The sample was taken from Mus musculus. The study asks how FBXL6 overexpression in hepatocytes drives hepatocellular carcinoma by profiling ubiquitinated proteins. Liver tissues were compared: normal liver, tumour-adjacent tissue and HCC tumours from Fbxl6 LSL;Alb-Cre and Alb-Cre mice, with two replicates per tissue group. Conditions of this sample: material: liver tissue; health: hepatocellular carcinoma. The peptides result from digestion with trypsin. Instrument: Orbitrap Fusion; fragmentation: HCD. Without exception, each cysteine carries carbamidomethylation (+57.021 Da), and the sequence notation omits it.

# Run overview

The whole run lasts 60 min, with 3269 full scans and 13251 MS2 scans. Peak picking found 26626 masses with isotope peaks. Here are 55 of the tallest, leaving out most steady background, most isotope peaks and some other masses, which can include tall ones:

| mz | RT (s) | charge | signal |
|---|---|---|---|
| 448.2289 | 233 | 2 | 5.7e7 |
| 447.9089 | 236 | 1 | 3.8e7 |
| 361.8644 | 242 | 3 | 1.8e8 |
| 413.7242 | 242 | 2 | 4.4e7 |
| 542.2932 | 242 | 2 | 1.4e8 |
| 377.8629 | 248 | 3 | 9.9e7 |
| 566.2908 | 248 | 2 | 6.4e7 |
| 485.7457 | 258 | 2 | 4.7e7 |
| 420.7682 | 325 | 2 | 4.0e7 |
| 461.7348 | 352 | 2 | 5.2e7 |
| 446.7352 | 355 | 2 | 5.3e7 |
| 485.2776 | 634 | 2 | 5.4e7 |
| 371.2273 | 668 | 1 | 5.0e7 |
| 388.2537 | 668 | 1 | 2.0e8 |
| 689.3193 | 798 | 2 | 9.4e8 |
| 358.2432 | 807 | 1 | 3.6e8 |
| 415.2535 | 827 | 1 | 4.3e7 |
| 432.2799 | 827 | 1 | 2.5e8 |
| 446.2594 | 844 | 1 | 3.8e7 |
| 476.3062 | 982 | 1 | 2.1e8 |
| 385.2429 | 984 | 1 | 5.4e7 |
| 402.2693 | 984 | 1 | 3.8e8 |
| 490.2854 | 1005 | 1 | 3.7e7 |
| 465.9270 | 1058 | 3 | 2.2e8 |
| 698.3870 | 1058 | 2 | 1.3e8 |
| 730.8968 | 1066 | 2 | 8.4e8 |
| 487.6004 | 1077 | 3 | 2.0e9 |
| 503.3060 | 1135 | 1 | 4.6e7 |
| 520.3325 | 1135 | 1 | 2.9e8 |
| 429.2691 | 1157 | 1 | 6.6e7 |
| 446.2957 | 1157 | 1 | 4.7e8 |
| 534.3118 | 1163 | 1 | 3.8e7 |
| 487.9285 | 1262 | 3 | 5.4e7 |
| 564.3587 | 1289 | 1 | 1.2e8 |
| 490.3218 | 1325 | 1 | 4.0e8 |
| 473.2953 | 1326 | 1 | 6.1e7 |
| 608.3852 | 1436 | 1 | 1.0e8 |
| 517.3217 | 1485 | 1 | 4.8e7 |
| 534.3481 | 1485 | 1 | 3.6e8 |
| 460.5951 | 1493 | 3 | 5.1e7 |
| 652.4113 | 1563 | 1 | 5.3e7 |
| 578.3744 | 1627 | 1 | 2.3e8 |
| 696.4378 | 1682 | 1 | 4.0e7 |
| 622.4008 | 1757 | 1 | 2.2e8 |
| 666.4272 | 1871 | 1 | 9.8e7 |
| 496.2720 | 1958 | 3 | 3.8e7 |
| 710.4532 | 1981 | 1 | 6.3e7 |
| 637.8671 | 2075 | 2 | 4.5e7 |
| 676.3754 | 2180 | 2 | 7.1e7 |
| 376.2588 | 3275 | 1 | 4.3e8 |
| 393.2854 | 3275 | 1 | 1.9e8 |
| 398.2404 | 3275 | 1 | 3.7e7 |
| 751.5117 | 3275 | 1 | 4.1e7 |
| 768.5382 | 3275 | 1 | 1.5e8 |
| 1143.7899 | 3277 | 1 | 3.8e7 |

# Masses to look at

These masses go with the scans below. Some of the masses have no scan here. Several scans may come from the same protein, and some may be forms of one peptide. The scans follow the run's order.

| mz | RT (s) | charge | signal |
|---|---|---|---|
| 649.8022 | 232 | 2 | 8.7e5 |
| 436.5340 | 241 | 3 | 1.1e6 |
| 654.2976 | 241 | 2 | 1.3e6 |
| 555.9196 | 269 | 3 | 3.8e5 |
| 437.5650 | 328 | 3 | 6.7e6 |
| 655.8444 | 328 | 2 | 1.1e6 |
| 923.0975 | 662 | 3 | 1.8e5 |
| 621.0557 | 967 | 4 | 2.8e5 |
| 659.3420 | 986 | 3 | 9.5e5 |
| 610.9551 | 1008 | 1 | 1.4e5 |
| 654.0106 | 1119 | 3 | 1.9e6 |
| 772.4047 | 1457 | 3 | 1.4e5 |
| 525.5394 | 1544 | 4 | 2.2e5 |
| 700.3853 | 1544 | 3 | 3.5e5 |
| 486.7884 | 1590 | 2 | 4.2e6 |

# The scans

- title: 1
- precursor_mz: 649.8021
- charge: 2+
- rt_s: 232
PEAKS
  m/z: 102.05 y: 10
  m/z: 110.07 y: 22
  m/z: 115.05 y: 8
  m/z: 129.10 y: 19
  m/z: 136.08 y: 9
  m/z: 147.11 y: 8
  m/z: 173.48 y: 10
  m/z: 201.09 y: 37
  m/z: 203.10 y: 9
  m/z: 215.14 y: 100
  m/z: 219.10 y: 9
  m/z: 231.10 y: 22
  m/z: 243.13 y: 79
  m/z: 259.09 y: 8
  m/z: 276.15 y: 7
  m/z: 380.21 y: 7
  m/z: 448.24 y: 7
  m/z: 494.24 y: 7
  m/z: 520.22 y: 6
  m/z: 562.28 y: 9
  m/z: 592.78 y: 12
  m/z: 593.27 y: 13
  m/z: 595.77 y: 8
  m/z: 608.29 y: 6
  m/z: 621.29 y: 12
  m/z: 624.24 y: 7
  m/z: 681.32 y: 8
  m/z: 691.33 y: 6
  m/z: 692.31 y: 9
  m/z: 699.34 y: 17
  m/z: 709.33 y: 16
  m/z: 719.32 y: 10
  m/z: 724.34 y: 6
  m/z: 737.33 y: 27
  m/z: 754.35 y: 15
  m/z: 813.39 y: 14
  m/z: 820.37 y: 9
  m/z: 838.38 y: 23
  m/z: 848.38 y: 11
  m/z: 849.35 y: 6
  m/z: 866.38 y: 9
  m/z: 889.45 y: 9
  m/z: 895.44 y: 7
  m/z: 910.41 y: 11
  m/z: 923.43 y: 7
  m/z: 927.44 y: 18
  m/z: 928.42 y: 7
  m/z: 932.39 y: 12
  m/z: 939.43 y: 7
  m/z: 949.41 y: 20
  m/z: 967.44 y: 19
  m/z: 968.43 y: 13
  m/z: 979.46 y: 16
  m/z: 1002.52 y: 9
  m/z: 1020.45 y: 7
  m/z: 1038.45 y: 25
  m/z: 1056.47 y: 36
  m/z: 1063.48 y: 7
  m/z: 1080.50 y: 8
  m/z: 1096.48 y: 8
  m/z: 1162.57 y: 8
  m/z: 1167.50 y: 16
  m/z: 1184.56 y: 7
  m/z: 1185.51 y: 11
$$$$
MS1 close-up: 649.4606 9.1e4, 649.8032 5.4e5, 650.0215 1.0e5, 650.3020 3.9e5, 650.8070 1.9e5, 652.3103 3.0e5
Leading candidate: LEENNHK[GG]TEA (confidence 99%)
Ion assignments:
immonium E 102.05
immonium H 110.07
y2-H2O 201.09
internal TE-CO 203.10
a2 215.14
y2 219.10
internal TE 231.10
b2 243.13
internal EE 259.09
internal HK[GG] 380.21
internal NHK[GG] 494.24
y8-NH3++ 520.22
y4 562.28
internal NNHK[GG] 608.29
y5-H2O 681.32
y5 699.34
a6 709.33
b6-H2O 719.32
b6 737.33
y6 813.39
y7-NH3 910.41
y7 927.44
b7 979.46
y8-H2O 1038.45
y8 1056.47
b8-NH3 1063.48
b8 1080.50
y9-H2O 1167.50
y9 1185.51

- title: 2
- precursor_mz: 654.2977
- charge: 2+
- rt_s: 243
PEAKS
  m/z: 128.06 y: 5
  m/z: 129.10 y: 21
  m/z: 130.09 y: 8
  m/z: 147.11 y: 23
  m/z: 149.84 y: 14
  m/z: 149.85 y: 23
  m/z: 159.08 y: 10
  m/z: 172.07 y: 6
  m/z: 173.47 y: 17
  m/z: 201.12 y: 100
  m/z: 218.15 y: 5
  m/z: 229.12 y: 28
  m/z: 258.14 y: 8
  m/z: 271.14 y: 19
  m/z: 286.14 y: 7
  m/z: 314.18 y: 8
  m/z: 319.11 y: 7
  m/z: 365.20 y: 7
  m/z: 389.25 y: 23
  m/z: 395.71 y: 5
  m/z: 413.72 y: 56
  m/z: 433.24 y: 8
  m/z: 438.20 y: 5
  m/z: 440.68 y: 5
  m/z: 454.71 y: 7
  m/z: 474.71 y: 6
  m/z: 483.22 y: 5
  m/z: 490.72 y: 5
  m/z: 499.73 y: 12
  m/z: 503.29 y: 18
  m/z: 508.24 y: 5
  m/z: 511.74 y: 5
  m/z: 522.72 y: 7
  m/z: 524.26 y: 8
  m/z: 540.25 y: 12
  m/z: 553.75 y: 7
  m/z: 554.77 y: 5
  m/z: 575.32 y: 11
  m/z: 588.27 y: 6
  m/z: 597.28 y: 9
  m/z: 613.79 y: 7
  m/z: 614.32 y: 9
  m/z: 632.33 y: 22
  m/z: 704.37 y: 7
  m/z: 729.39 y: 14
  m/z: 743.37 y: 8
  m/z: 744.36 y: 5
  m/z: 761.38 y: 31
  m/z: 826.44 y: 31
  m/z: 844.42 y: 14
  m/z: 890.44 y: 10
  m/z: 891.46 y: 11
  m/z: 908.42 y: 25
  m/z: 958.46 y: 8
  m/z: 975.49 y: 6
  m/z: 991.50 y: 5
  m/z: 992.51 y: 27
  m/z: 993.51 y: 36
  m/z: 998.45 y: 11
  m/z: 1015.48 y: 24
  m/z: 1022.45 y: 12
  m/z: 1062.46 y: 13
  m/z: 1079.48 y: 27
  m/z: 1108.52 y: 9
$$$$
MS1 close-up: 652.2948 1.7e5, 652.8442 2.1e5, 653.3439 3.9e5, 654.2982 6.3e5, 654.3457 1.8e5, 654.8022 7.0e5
Leading candidate: DLGNM[Oxidation]EENK[GG]K (confidence 99%)
Ion assignments:
y1-H2O 129.10
y1-NH3 130.09
y1 147.11
internal GN 172.07
a2 201.12
b2 229.12
a3 258.14
b3 286.14
internal GNM[Oxidation] 319.11
y2 389.25
y6++ 454.71
b5-CH4SO 483.22
y3 503.29
y8-CH4SO++ 508.24
y7++ 511.74
y8++ 540.25
y9-NH3++ 588.27
y4-H2O 614.32
y4 632.33
y5-H2O 743.37
y5 761.38
y6-CH4SO 844.42
y6 908.42
y7-CH4SO 958.46
y8-CH4SO 1015.48
y7 1022.45
y8-NH3 1062.46
y8 1079.48

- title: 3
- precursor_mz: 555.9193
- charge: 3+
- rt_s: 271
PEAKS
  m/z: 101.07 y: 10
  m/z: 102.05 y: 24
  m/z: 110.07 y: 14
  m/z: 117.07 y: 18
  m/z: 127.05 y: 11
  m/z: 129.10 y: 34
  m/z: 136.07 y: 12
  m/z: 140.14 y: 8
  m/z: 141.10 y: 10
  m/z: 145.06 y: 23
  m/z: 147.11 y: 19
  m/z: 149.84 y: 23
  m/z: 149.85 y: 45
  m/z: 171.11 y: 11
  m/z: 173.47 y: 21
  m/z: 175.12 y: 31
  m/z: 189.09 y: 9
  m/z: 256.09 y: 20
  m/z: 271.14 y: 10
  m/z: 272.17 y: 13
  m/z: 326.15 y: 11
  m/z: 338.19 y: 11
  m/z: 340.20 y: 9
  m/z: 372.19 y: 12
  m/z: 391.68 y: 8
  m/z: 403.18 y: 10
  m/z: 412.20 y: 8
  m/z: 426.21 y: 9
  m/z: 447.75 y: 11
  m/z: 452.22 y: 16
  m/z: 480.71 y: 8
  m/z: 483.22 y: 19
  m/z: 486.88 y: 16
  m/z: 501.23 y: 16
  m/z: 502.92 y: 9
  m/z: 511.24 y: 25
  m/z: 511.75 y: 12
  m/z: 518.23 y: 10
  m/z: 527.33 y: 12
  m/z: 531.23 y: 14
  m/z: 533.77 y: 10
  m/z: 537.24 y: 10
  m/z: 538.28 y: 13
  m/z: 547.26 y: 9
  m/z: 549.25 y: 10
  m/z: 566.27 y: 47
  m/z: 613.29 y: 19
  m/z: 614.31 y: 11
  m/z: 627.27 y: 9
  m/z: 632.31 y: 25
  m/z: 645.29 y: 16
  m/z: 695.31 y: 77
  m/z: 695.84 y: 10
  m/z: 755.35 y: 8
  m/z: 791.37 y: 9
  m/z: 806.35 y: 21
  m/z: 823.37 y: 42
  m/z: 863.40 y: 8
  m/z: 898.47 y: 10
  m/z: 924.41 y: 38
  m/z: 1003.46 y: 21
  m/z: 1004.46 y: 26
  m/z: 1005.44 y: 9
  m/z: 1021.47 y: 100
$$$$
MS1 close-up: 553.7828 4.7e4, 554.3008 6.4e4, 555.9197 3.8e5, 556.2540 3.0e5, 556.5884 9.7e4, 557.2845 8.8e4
Leading candidate: GSEEK[GG]PTQENNYR (confidence 99%)
Ion assignments:
immonium Q 101.07
immonium E 102.05
a2 117.07
b2-H2O 127.05
immonium Y 136.07
b2 145.06
y1 175.12
b3-H2O 256.09
y2 338.19
internal K[GG]P 340.20
internal EK[GG] 372.19
y6-H2O++ 403.18
y6++ 412.20
y3 452.22
internal EEK[GG]-H2O 483.22
internal EEK[GG] 501.23
y8++ 511.24
y4-NH3 549.25
y4 566.27
b5-H2O 627.27
y9++ 632.31
b5 645.29
y5 695.31
y6-NH3 806.35
y6 823.37
y7 924.41
y8-H2O 1003.46
y8-NH3 1004.46
y8 1021.47

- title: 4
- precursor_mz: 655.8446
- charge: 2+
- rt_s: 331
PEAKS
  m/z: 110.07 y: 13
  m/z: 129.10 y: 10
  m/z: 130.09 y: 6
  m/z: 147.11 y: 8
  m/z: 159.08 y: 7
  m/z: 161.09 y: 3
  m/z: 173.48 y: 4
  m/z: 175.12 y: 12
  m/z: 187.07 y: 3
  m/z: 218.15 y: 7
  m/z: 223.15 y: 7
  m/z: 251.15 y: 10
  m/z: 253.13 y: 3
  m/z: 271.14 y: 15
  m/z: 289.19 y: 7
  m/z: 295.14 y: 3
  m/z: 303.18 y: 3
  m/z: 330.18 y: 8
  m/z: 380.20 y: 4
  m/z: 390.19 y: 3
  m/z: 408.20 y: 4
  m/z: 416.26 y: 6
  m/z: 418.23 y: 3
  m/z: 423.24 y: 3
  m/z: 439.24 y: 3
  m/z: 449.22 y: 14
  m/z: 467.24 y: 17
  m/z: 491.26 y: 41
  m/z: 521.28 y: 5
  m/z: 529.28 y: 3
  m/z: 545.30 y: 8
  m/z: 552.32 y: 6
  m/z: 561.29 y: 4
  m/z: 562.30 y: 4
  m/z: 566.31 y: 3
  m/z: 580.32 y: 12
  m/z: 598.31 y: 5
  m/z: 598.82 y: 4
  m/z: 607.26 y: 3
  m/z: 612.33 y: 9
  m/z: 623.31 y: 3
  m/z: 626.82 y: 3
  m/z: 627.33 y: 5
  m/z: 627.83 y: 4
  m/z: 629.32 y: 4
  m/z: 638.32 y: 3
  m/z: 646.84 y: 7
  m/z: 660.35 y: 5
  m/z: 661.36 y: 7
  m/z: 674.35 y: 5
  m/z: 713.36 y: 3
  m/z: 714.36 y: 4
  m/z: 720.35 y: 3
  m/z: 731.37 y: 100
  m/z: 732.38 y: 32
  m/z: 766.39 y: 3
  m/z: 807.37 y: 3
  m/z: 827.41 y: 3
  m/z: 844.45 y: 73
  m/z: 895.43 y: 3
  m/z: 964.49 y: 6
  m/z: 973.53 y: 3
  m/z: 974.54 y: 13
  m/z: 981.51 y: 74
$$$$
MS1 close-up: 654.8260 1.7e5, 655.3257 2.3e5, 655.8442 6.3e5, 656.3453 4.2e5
Leading candidate: SK[GG]HLGEELQR (confidence 99%)
Ion assignments:
immonium H 110.07
internal GE-CO 159.08
y1 175.12
internal GE 187.07
internal HL-CO 223.15
internal HL 251.15
y2 303.18
b2 330.18
internal K[GG]H 380.20
y3 416.26
a3 439.24
b3-H2O 449.22
b3 467.24
y8++ 491.26
y4 545.30
a4 552.32
b4-H2O 562.30
b4 580.32
y9++ 612.33
precursor-H2O++ 646.84
y5 674.35
y6-H2O 713.36
y6 731.37
b6 766.39
y7 844.45
b7 895.43
y8 981.51

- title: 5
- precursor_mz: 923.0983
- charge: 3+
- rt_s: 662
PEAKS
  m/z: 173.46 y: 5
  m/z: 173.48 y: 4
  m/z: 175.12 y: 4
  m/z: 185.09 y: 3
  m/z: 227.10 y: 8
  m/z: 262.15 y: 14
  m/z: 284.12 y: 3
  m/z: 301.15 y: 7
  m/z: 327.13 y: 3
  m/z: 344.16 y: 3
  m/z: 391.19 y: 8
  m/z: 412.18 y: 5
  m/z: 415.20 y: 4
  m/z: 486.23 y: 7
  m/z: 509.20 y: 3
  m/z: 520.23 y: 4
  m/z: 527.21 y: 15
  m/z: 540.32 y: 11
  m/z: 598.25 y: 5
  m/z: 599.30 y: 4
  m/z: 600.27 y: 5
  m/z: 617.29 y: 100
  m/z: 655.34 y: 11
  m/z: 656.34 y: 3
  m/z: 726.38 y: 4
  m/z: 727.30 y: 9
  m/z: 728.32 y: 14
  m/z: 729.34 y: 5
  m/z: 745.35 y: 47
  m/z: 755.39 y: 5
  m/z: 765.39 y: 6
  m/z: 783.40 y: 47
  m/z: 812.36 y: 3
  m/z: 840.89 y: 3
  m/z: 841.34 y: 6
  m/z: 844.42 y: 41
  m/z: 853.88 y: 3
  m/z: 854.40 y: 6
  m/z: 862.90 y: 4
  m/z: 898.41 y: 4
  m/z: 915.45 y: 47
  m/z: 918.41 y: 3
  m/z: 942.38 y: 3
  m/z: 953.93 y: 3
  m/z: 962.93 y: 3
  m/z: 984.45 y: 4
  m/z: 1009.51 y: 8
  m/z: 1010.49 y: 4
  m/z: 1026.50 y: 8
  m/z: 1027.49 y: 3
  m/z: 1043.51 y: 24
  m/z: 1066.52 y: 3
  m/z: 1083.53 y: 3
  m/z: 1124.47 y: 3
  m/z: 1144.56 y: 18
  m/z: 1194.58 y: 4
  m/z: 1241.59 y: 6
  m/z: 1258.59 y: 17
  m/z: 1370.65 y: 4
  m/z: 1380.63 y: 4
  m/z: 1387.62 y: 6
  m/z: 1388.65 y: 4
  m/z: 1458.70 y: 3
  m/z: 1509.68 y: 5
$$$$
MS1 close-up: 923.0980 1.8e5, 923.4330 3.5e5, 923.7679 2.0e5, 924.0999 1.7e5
Leading candidate: PSLK[GG]DGAPEGQDAENTQAVQPEESR (confidence 99%)
Ion assignments:
y1 175.12
b2 185.09
internal PE 227.10
y2 262.15
internal PEG 284.12
internal TQA 301.15
internal NTQ 344.16
y3 391.19
internal PEGQ 412.18
internal K[GG]DG 415.20
internal K[GG]DGA 486.23
y4 520.23
internal PEGQD 527.21
b4 540.32
internal PEGQDA 598.25
y5-NH3 600.27
y5 617.29
b5 655.34
y6-NH3 728.32
y6 745.35
b7-H2O 765.39
b7 783.40
b15++ 812.36
y7 844.42
b16-H2O++ 853.88
b16++ 862.90
y8-NH3 898.41
y8 915.45
b17-NH3++ 918.41
b18-NH3++ 953.93
y18-NH3++ 984.45
b9 1009.51
y9-NH3 1026.50
y9 1043.51
b10 1066.52
y10 1144.56
b11 1194.58
y11-NH3 1241.59
y11 1258.59
b13 1380.63
y13 1458.70
b14 1509.68

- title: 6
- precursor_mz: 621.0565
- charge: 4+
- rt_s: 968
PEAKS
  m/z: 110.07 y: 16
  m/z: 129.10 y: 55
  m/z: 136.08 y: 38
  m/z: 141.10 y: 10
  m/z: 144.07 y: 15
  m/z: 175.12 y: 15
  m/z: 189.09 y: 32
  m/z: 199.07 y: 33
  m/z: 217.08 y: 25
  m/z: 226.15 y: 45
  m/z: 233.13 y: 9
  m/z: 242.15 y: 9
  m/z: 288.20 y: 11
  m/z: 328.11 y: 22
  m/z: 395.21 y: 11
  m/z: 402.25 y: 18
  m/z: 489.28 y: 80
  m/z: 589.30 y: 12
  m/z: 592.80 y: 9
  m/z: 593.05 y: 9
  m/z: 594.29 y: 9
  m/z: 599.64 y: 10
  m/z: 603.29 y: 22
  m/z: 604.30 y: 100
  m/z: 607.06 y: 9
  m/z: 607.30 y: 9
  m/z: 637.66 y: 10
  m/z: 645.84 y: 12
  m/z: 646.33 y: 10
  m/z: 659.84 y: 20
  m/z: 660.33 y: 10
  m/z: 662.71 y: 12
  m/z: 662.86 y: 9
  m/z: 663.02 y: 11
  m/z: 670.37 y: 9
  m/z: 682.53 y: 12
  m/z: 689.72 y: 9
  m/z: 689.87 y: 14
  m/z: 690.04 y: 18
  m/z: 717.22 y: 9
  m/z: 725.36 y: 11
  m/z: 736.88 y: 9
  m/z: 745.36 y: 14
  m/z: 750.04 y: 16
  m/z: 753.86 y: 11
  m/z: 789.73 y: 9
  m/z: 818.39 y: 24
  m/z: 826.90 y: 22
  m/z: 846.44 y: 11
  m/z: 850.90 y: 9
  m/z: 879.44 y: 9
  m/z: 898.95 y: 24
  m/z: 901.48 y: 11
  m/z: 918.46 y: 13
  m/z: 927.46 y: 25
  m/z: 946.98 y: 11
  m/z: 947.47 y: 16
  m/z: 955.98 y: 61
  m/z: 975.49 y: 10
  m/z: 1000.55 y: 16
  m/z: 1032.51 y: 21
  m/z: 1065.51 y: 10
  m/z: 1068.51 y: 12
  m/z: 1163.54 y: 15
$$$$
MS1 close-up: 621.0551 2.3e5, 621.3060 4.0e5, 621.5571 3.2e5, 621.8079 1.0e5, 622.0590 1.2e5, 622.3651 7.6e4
Leading candidate: DTEPKPLEGTHLMGEK[GG]DSNIR (confidence 99%)
Ion assignments:
immonium H 110.07
y1 175.12
a2 189.09
b2-H2O 199.07
b2 217.08
internal PK 226.15
y2 288.20
b3-H2O 328.11
y3 402.25
y4 489.28
b11-H2O++ 594.29
b11++ 603.29
y5 604.30
y16+++ 637.66
b12++ 659.84
b13++ 725.36
b14-NH3++ 745.36
b14++ 753.86
b15++ 818.39
y6 846.44
y14++ 850.90
y16-H2O++ 946.98
y16-NH3++ 947.47
y16++ 955.98
y7 975.49
y8 1032.51
b10 1068.51
y9 1163.54

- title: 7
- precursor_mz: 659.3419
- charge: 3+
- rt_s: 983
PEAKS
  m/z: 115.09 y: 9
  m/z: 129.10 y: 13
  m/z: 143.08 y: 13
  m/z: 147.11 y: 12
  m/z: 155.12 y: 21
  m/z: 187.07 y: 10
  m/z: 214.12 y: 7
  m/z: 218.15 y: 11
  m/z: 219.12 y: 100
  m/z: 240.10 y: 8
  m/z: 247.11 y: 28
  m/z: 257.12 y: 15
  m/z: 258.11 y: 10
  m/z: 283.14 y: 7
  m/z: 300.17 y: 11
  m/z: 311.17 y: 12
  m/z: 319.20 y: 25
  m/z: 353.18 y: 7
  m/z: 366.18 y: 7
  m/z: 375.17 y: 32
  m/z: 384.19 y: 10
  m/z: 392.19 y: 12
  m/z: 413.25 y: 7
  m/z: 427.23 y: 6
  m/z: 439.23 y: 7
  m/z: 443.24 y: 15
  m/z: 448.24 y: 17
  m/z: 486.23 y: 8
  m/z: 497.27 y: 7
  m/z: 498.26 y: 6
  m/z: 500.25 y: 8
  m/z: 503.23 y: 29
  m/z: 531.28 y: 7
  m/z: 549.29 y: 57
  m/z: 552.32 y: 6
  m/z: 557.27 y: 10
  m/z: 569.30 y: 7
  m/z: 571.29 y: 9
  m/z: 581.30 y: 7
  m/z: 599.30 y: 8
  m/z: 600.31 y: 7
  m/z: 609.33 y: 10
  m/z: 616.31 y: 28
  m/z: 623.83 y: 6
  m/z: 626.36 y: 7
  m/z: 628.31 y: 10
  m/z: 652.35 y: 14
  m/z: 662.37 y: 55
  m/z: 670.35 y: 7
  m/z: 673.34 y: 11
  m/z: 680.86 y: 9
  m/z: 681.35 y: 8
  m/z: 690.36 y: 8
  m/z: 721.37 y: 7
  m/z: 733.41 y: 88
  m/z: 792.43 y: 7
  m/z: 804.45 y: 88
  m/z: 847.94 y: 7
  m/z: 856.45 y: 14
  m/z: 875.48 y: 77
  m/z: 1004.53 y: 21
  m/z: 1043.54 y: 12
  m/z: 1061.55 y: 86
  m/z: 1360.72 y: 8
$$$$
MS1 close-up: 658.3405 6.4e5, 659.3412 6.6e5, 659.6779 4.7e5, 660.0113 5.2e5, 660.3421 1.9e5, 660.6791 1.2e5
Leading candidate: M[Oxidation]VQQLGK[GG]GEAAALTETAK (confidence 99%)
Ion assignments:
internal AA-CO 115.09
y1-H2O 129.10
internal AA 143.08
y1 147.11
internal GE 187.07
internal AAA 214.12
y2 218.15
a2 219.12
internal GEA-H2O 240.10
b2 247.11
internal QQ 257.12
internal GEA 258.11
internal GK[GG] 300.17
b3-CH4SO 311.17
y3 319.20
b3 375.17
internal LGK[GG] 413.25
b4-CH4SO 439.23
y4 448.24
internal GK[GG]GE 486.23
internal K[GG]GEA 500.25
b4 503.23
y11++ 531.28
y5 549.29
b5-CH4SO 552.32
b6-CH4SO 609.33
b5 616.31
y12++ 652.35
y6 662.37
b6 673.34
y13++ 680.86
y7 733.41
y15-H2O++ 792.43
y8 804.45
y16-H2O++ 856.45
y9 875.48
y10 1004.53
y11-H2O 1043.54
y11 1061.55
y13 1360.72

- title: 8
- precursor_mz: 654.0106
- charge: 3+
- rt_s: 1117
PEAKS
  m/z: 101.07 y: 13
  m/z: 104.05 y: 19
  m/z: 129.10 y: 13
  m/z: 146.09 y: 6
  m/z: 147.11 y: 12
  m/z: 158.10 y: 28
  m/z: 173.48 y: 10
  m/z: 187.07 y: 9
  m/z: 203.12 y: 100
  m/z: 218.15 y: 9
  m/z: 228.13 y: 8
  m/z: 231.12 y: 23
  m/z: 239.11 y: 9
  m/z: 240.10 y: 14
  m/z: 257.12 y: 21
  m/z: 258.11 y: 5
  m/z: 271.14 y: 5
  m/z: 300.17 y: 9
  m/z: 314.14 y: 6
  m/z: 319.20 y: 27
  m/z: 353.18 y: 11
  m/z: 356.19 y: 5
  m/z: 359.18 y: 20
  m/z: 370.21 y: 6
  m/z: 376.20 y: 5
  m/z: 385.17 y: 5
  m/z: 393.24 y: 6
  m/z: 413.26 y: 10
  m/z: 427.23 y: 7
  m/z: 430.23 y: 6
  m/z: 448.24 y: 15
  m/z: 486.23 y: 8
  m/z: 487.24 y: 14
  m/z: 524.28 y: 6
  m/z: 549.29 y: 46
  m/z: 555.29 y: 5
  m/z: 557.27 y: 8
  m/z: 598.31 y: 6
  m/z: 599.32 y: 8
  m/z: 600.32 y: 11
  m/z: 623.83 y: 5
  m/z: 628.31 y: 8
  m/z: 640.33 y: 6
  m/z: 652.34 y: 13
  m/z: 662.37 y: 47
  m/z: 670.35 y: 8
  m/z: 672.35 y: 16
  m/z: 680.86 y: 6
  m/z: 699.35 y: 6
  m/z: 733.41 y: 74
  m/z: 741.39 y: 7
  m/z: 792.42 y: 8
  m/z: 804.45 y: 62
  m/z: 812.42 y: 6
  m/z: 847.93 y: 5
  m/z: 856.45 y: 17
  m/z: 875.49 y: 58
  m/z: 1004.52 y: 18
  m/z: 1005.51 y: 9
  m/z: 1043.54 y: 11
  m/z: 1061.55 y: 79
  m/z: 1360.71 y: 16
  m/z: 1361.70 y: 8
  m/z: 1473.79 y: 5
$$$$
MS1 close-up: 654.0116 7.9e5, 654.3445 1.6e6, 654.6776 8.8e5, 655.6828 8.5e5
Compared with scan 7, the neutral mass is about 15.99 Da lighter. Shared peaks include that scan's y7, y8, y9, y10, y11, y12++, y13 and y13++. Shifted by that mass: that scan's b2 to 231.12, b3 to 359.18, b4 to 487.24, b5 to 600.32.
Leading candidate: MVQQLGK[GG]GEAAALTETAK (confidence 99%)
Ion assignments:
immonium Q 101.07
immonium M 104.05
y1-H2O 129.10
y1 147.11
internal GE 187.07
a2 203.12
y2 218.15
internal VQ 228.13
b2 231.12
internal GEA-H2O 240.10
internal QQ 257.12
internal GEA 258.11
internal GK[GG] 300.17
y3 319.20
internal VQQ 356.19
b3 359.18
internal QQL 370.21
internal QQLG 427.23
y4-H2O 430.23
y4 448.24
internal GK[GG]GE 486.23
b4 487.24
y5 549.29
b5 600.32
y12++ 652.34
y6 662.37
y13++ 680.86
y7 733.41
y15-H2O++ 792.42
y8 804.45
y16-H2O++ 856.45
y9 875.49
y10 1004.52
y11-H2O 1043.54
y11 1061.55
y13 1360.71
y14 1473.79

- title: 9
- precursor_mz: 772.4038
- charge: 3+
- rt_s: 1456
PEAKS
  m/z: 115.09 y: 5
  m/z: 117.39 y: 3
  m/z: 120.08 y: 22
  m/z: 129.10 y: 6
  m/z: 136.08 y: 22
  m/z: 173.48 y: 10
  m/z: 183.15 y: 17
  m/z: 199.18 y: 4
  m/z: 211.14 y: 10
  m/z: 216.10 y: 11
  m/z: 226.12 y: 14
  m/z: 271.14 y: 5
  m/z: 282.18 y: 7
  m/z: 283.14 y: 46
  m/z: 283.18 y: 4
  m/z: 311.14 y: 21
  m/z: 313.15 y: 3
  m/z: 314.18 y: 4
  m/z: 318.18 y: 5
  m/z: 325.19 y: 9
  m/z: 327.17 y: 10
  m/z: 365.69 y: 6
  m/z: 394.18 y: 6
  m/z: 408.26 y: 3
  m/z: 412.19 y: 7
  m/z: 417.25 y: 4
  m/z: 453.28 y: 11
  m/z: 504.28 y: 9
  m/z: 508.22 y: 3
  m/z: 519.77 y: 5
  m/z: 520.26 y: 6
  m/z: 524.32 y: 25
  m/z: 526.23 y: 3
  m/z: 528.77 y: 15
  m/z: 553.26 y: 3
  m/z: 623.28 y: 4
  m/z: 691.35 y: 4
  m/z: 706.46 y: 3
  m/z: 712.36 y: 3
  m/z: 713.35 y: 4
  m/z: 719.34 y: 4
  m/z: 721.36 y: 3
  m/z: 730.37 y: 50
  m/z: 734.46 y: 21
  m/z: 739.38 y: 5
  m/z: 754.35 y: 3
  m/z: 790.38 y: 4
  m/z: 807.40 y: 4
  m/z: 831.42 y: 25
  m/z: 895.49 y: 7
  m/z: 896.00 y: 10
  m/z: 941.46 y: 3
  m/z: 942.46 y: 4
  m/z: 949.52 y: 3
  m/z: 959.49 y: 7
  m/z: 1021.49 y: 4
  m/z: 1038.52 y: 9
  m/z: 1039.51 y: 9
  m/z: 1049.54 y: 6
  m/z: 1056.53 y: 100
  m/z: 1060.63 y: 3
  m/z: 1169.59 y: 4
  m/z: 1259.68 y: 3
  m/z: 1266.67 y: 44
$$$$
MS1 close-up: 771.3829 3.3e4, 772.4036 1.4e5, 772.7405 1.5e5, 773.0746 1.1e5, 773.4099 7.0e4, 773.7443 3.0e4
Leading candidate: FYTNPIAK[GG]PIPQTPESVGNK (confidence 99%)
Ion assignments:
immonium F 120.08
y1-H2O 129.10
immonium Y 136.08
internal PI-CO 183.15
internal PI 211.14
internal TN 216.10
internal PQ 226.12
internal VGN 271.14
internal PIA 282.18
a2 283.14
b2 311.14
internal TNP 313.15
internal AK[GG] 314.18
y3 318.18
internal NPI 325.19
internal PQT 327.17
y7++ 365.69
b3-H2O 394.18
b3 412.19
y4 417.25
internal K[GG]PI 453.28
y5 504.28
b4-H2O 508.22
y10-H2O++ 519.77
y10-NH3++ 520.26
internal PIAK[GG] 524.32
b4 526.23
y10++ 528.77
internal PQTPE 553.26
b5 623.28
y7-H2O 712.36
y7-NH3 713.35
b6-NH3 719.34
y7 730.37
internal PIAK[GG]PI 734.46
b7-NH3 790.38
b7 807.40
y8 831.42
y16++ 895.49
y9-H2O 941.46
y9-NH3 942.46
y10-H2O 1038.52
y10-NH3 1039.51
b8 1049.54
y10 1056.53
b10 1259.68
y12 1266.67

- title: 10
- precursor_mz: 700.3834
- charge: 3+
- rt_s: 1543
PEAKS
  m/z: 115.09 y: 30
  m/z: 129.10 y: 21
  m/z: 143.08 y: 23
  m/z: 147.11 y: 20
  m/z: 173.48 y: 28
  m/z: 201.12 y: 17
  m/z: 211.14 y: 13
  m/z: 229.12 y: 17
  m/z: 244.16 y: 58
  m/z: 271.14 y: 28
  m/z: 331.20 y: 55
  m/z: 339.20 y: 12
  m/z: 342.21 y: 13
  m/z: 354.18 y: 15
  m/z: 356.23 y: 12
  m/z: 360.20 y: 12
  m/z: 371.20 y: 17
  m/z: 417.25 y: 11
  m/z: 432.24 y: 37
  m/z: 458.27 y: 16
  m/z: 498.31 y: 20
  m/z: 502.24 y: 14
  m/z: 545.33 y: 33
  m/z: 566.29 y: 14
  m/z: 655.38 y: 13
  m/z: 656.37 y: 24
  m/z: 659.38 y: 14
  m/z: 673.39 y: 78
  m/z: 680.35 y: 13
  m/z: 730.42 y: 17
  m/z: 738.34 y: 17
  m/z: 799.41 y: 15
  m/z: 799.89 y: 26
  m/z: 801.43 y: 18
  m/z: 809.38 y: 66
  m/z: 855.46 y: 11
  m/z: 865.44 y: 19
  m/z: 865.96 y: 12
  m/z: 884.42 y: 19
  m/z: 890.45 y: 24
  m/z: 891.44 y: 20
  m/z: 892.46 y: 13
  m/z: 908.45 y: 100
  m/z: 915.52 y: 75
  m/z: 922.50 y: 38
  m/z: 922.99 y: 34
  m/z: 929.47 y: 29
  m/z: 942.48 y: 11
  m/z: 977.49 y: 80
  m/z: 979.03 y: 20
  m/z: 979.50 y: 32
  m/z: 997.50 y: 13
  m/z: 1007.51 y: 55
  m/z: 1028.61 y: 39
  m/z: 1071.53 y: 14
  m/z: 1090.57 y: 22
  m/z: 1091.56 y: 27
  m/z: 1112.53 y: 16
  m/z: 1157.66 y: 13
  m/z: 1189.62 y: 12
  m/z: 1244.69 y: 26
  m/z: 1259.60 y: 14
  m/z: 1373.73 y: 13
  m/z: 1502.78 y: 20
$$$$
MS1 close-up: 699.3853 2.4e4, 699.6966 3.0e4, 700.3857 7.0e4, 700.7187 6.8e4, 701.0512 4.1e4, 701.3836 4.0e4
Leading candidate: AALK[GG]VEESELK[GG]QLTSPK (confidence 90%)
Ion assignments:
a2 115.09
y1-H2O 129.10
b2 143.08
y1 147.11
internal VE-CO 201.12
internal VE 229.12
y2 244.16
y3 331.20
internal K[GG]V 342.21
internal LK[GG] 356.23
internal K[GG]Q 371.20
y4 432.24
y7++ 458.27
b4 498.31
y5 545.33
y6-H2O 655.38
y6-NH3 656.37
y6 673.39
y13++ 801.43
b7 855.46
y7 915.52
y14++ 922.50
b8 942.48
y15++ 979.03
y8 1028.61
b9 1071.53
y9 1157.66
y10 1244.69
y11 1373.73
y12 1502.78

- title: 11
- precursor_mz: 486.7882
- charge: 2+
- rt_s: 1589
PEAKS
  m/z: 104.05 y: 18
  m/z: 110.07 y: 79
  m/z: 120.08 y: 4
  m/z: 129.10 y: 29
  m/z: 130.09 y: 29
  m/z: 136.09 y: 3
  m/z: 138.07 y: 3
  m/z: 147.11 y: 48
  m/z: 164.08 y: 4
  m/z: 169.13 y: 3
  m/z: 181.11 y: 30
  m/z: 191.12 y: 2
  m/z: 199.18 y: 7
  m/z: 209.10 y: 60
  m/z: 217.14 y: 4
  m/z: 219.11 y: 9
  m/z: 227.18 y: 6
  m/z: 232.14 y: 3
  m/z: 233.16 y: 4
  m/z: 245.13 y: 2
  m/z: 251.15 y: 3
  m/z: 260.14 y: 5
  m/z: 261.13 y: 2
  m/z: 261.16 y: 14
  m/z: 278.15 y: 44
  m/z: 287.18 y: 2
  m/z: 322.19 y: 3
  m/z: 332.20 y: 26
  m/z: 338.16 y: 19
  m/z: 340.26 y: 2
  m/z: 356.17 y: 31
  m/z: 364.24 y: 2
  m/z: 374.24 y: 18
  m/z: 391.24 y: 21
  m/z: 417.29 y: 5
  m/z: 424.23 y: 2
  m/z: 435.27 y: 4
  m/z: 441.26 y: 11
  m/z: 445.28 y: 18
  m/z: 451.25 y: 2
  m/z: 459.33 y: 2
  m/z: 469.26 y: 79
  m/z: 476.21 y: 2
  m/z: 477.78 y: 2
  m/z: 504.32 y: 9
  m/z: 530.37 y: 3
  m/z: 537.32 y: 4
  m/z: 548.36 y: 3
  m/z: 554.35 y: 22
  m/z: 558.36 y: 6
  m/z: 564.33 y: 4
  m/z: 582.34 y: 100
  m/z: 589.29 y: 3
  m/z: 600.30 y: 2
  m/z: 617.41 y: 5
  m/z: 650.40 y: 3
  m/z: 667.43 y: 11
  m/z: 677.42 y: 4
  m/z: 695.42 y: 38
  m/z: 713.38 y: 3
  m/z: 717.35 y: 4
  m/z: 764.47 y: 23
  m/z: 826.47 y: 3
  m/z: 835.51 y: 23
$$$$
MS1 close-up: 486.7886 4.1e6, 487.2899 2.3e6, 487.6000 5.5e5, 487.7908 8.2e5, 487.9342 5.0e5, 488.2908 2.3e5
Leading candidate: HAFLILMK (confidence 99%)
Ion assignments:
immonium M 104.05
immonium H 110.07
immonium F 120.08
y1-H2O 129.10
y1-NH3 130.09
y1 147.11
a2 181.11
internal AF-CO 191.12
internal LI-CO 199.18
b2 209.10
internal LM-CO 217.14
internal AF 219.11
internal LI 227.18
internal FL-CO 233.16
internal LM 245.13
y2-H2O 260.14
y2-NH3 261.13
internal FL 261.16
y2 278.15
internal AFL 332.20
b3-H2O 338.16
internal LIL 340.26
b3 356.17
internal FLI 374.24
y3 391.24
a4 441.26
internal AFLI 445.28
b4-H2O 451.25
b4 469.26
precursor-H2O++ 477.78
y4 504.32
a5 554.35
b5-H2O 564.33
b5 582.34
y5 617.41
a6 667.43
b6-H2O 677.42
b6 695.42
y6 764.47
b7 826.47
y7 835.51

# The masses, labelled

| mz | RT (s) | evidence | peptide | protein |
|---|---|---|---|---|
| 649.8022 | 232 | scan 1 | LEENNHK[GG]TEA | Alcam |
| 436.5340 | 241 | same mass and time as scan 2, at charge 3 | DLGNM[Oxidation]EENK[GG]K | Alcam |
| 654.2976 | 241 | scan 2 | DLGNM[Oxidation]EENK[GG]K | Alcam |
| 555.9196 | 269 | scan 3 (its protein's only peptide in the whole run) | GSEEK[GG]PTQENNYR | Slc20a2 (rests on one peptide) |
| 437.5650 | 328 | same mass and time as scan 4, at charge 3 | SK[GG]HLGEELQR | Abcc4 |
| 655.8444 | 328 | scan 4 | SK[GG]HLGEELQR | Abcc4 |
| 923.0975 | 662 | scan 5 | PSLK[GG]DGAPEGQDAENTQAVQPEESR | Abcc4 |
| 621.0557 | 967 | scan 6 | DTEPKPLEGTHLMGEK[GG]DSNIR | Slc40a1 |
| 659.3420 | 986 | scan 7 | M[Oxidation]VQQLGK[GG]GEAAALTETAK | Abcc4 |
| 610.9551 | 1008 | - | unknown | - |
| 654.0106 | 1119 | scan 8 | MVQQLGK[GG]GEAAALTETAK | Abcc4 |
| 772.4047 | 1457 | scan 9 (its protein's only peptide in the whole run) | FYTNPIAK[GG]PIPQTPESVGNK | Nup98 (rests on one peptide) |
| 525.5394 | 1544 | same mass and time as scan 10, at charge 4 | AALK[GG]VEESELK[GG]QLTSPK | Slc40a1 |
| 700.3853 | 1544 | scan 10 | AALK[GG]VEESELK[GG]QLTSPK | Slc40a1 |
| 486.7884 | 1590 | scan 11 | HAFLILMK | Cyp2f2 |

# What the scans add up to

- Scans 1 and 2: 2 peptides of CD166 antigen (Alcam, Q61490). These scans cover residues 564-583 of its 583 residues.
- Scans 4, 5, 7 and 8: 3 peptides of ATP-binding cassette sub-family C member 4 (Abcc4, E9Q236). These scans cover residues 53-62, 667-691 and 1272-1289 of its 1325 residues.
- Scans 6 and 10: 2 peptides of Ferroportin (Slc40a1, Q9JHI9). These scans cover residues 237-274 of its 570 residues.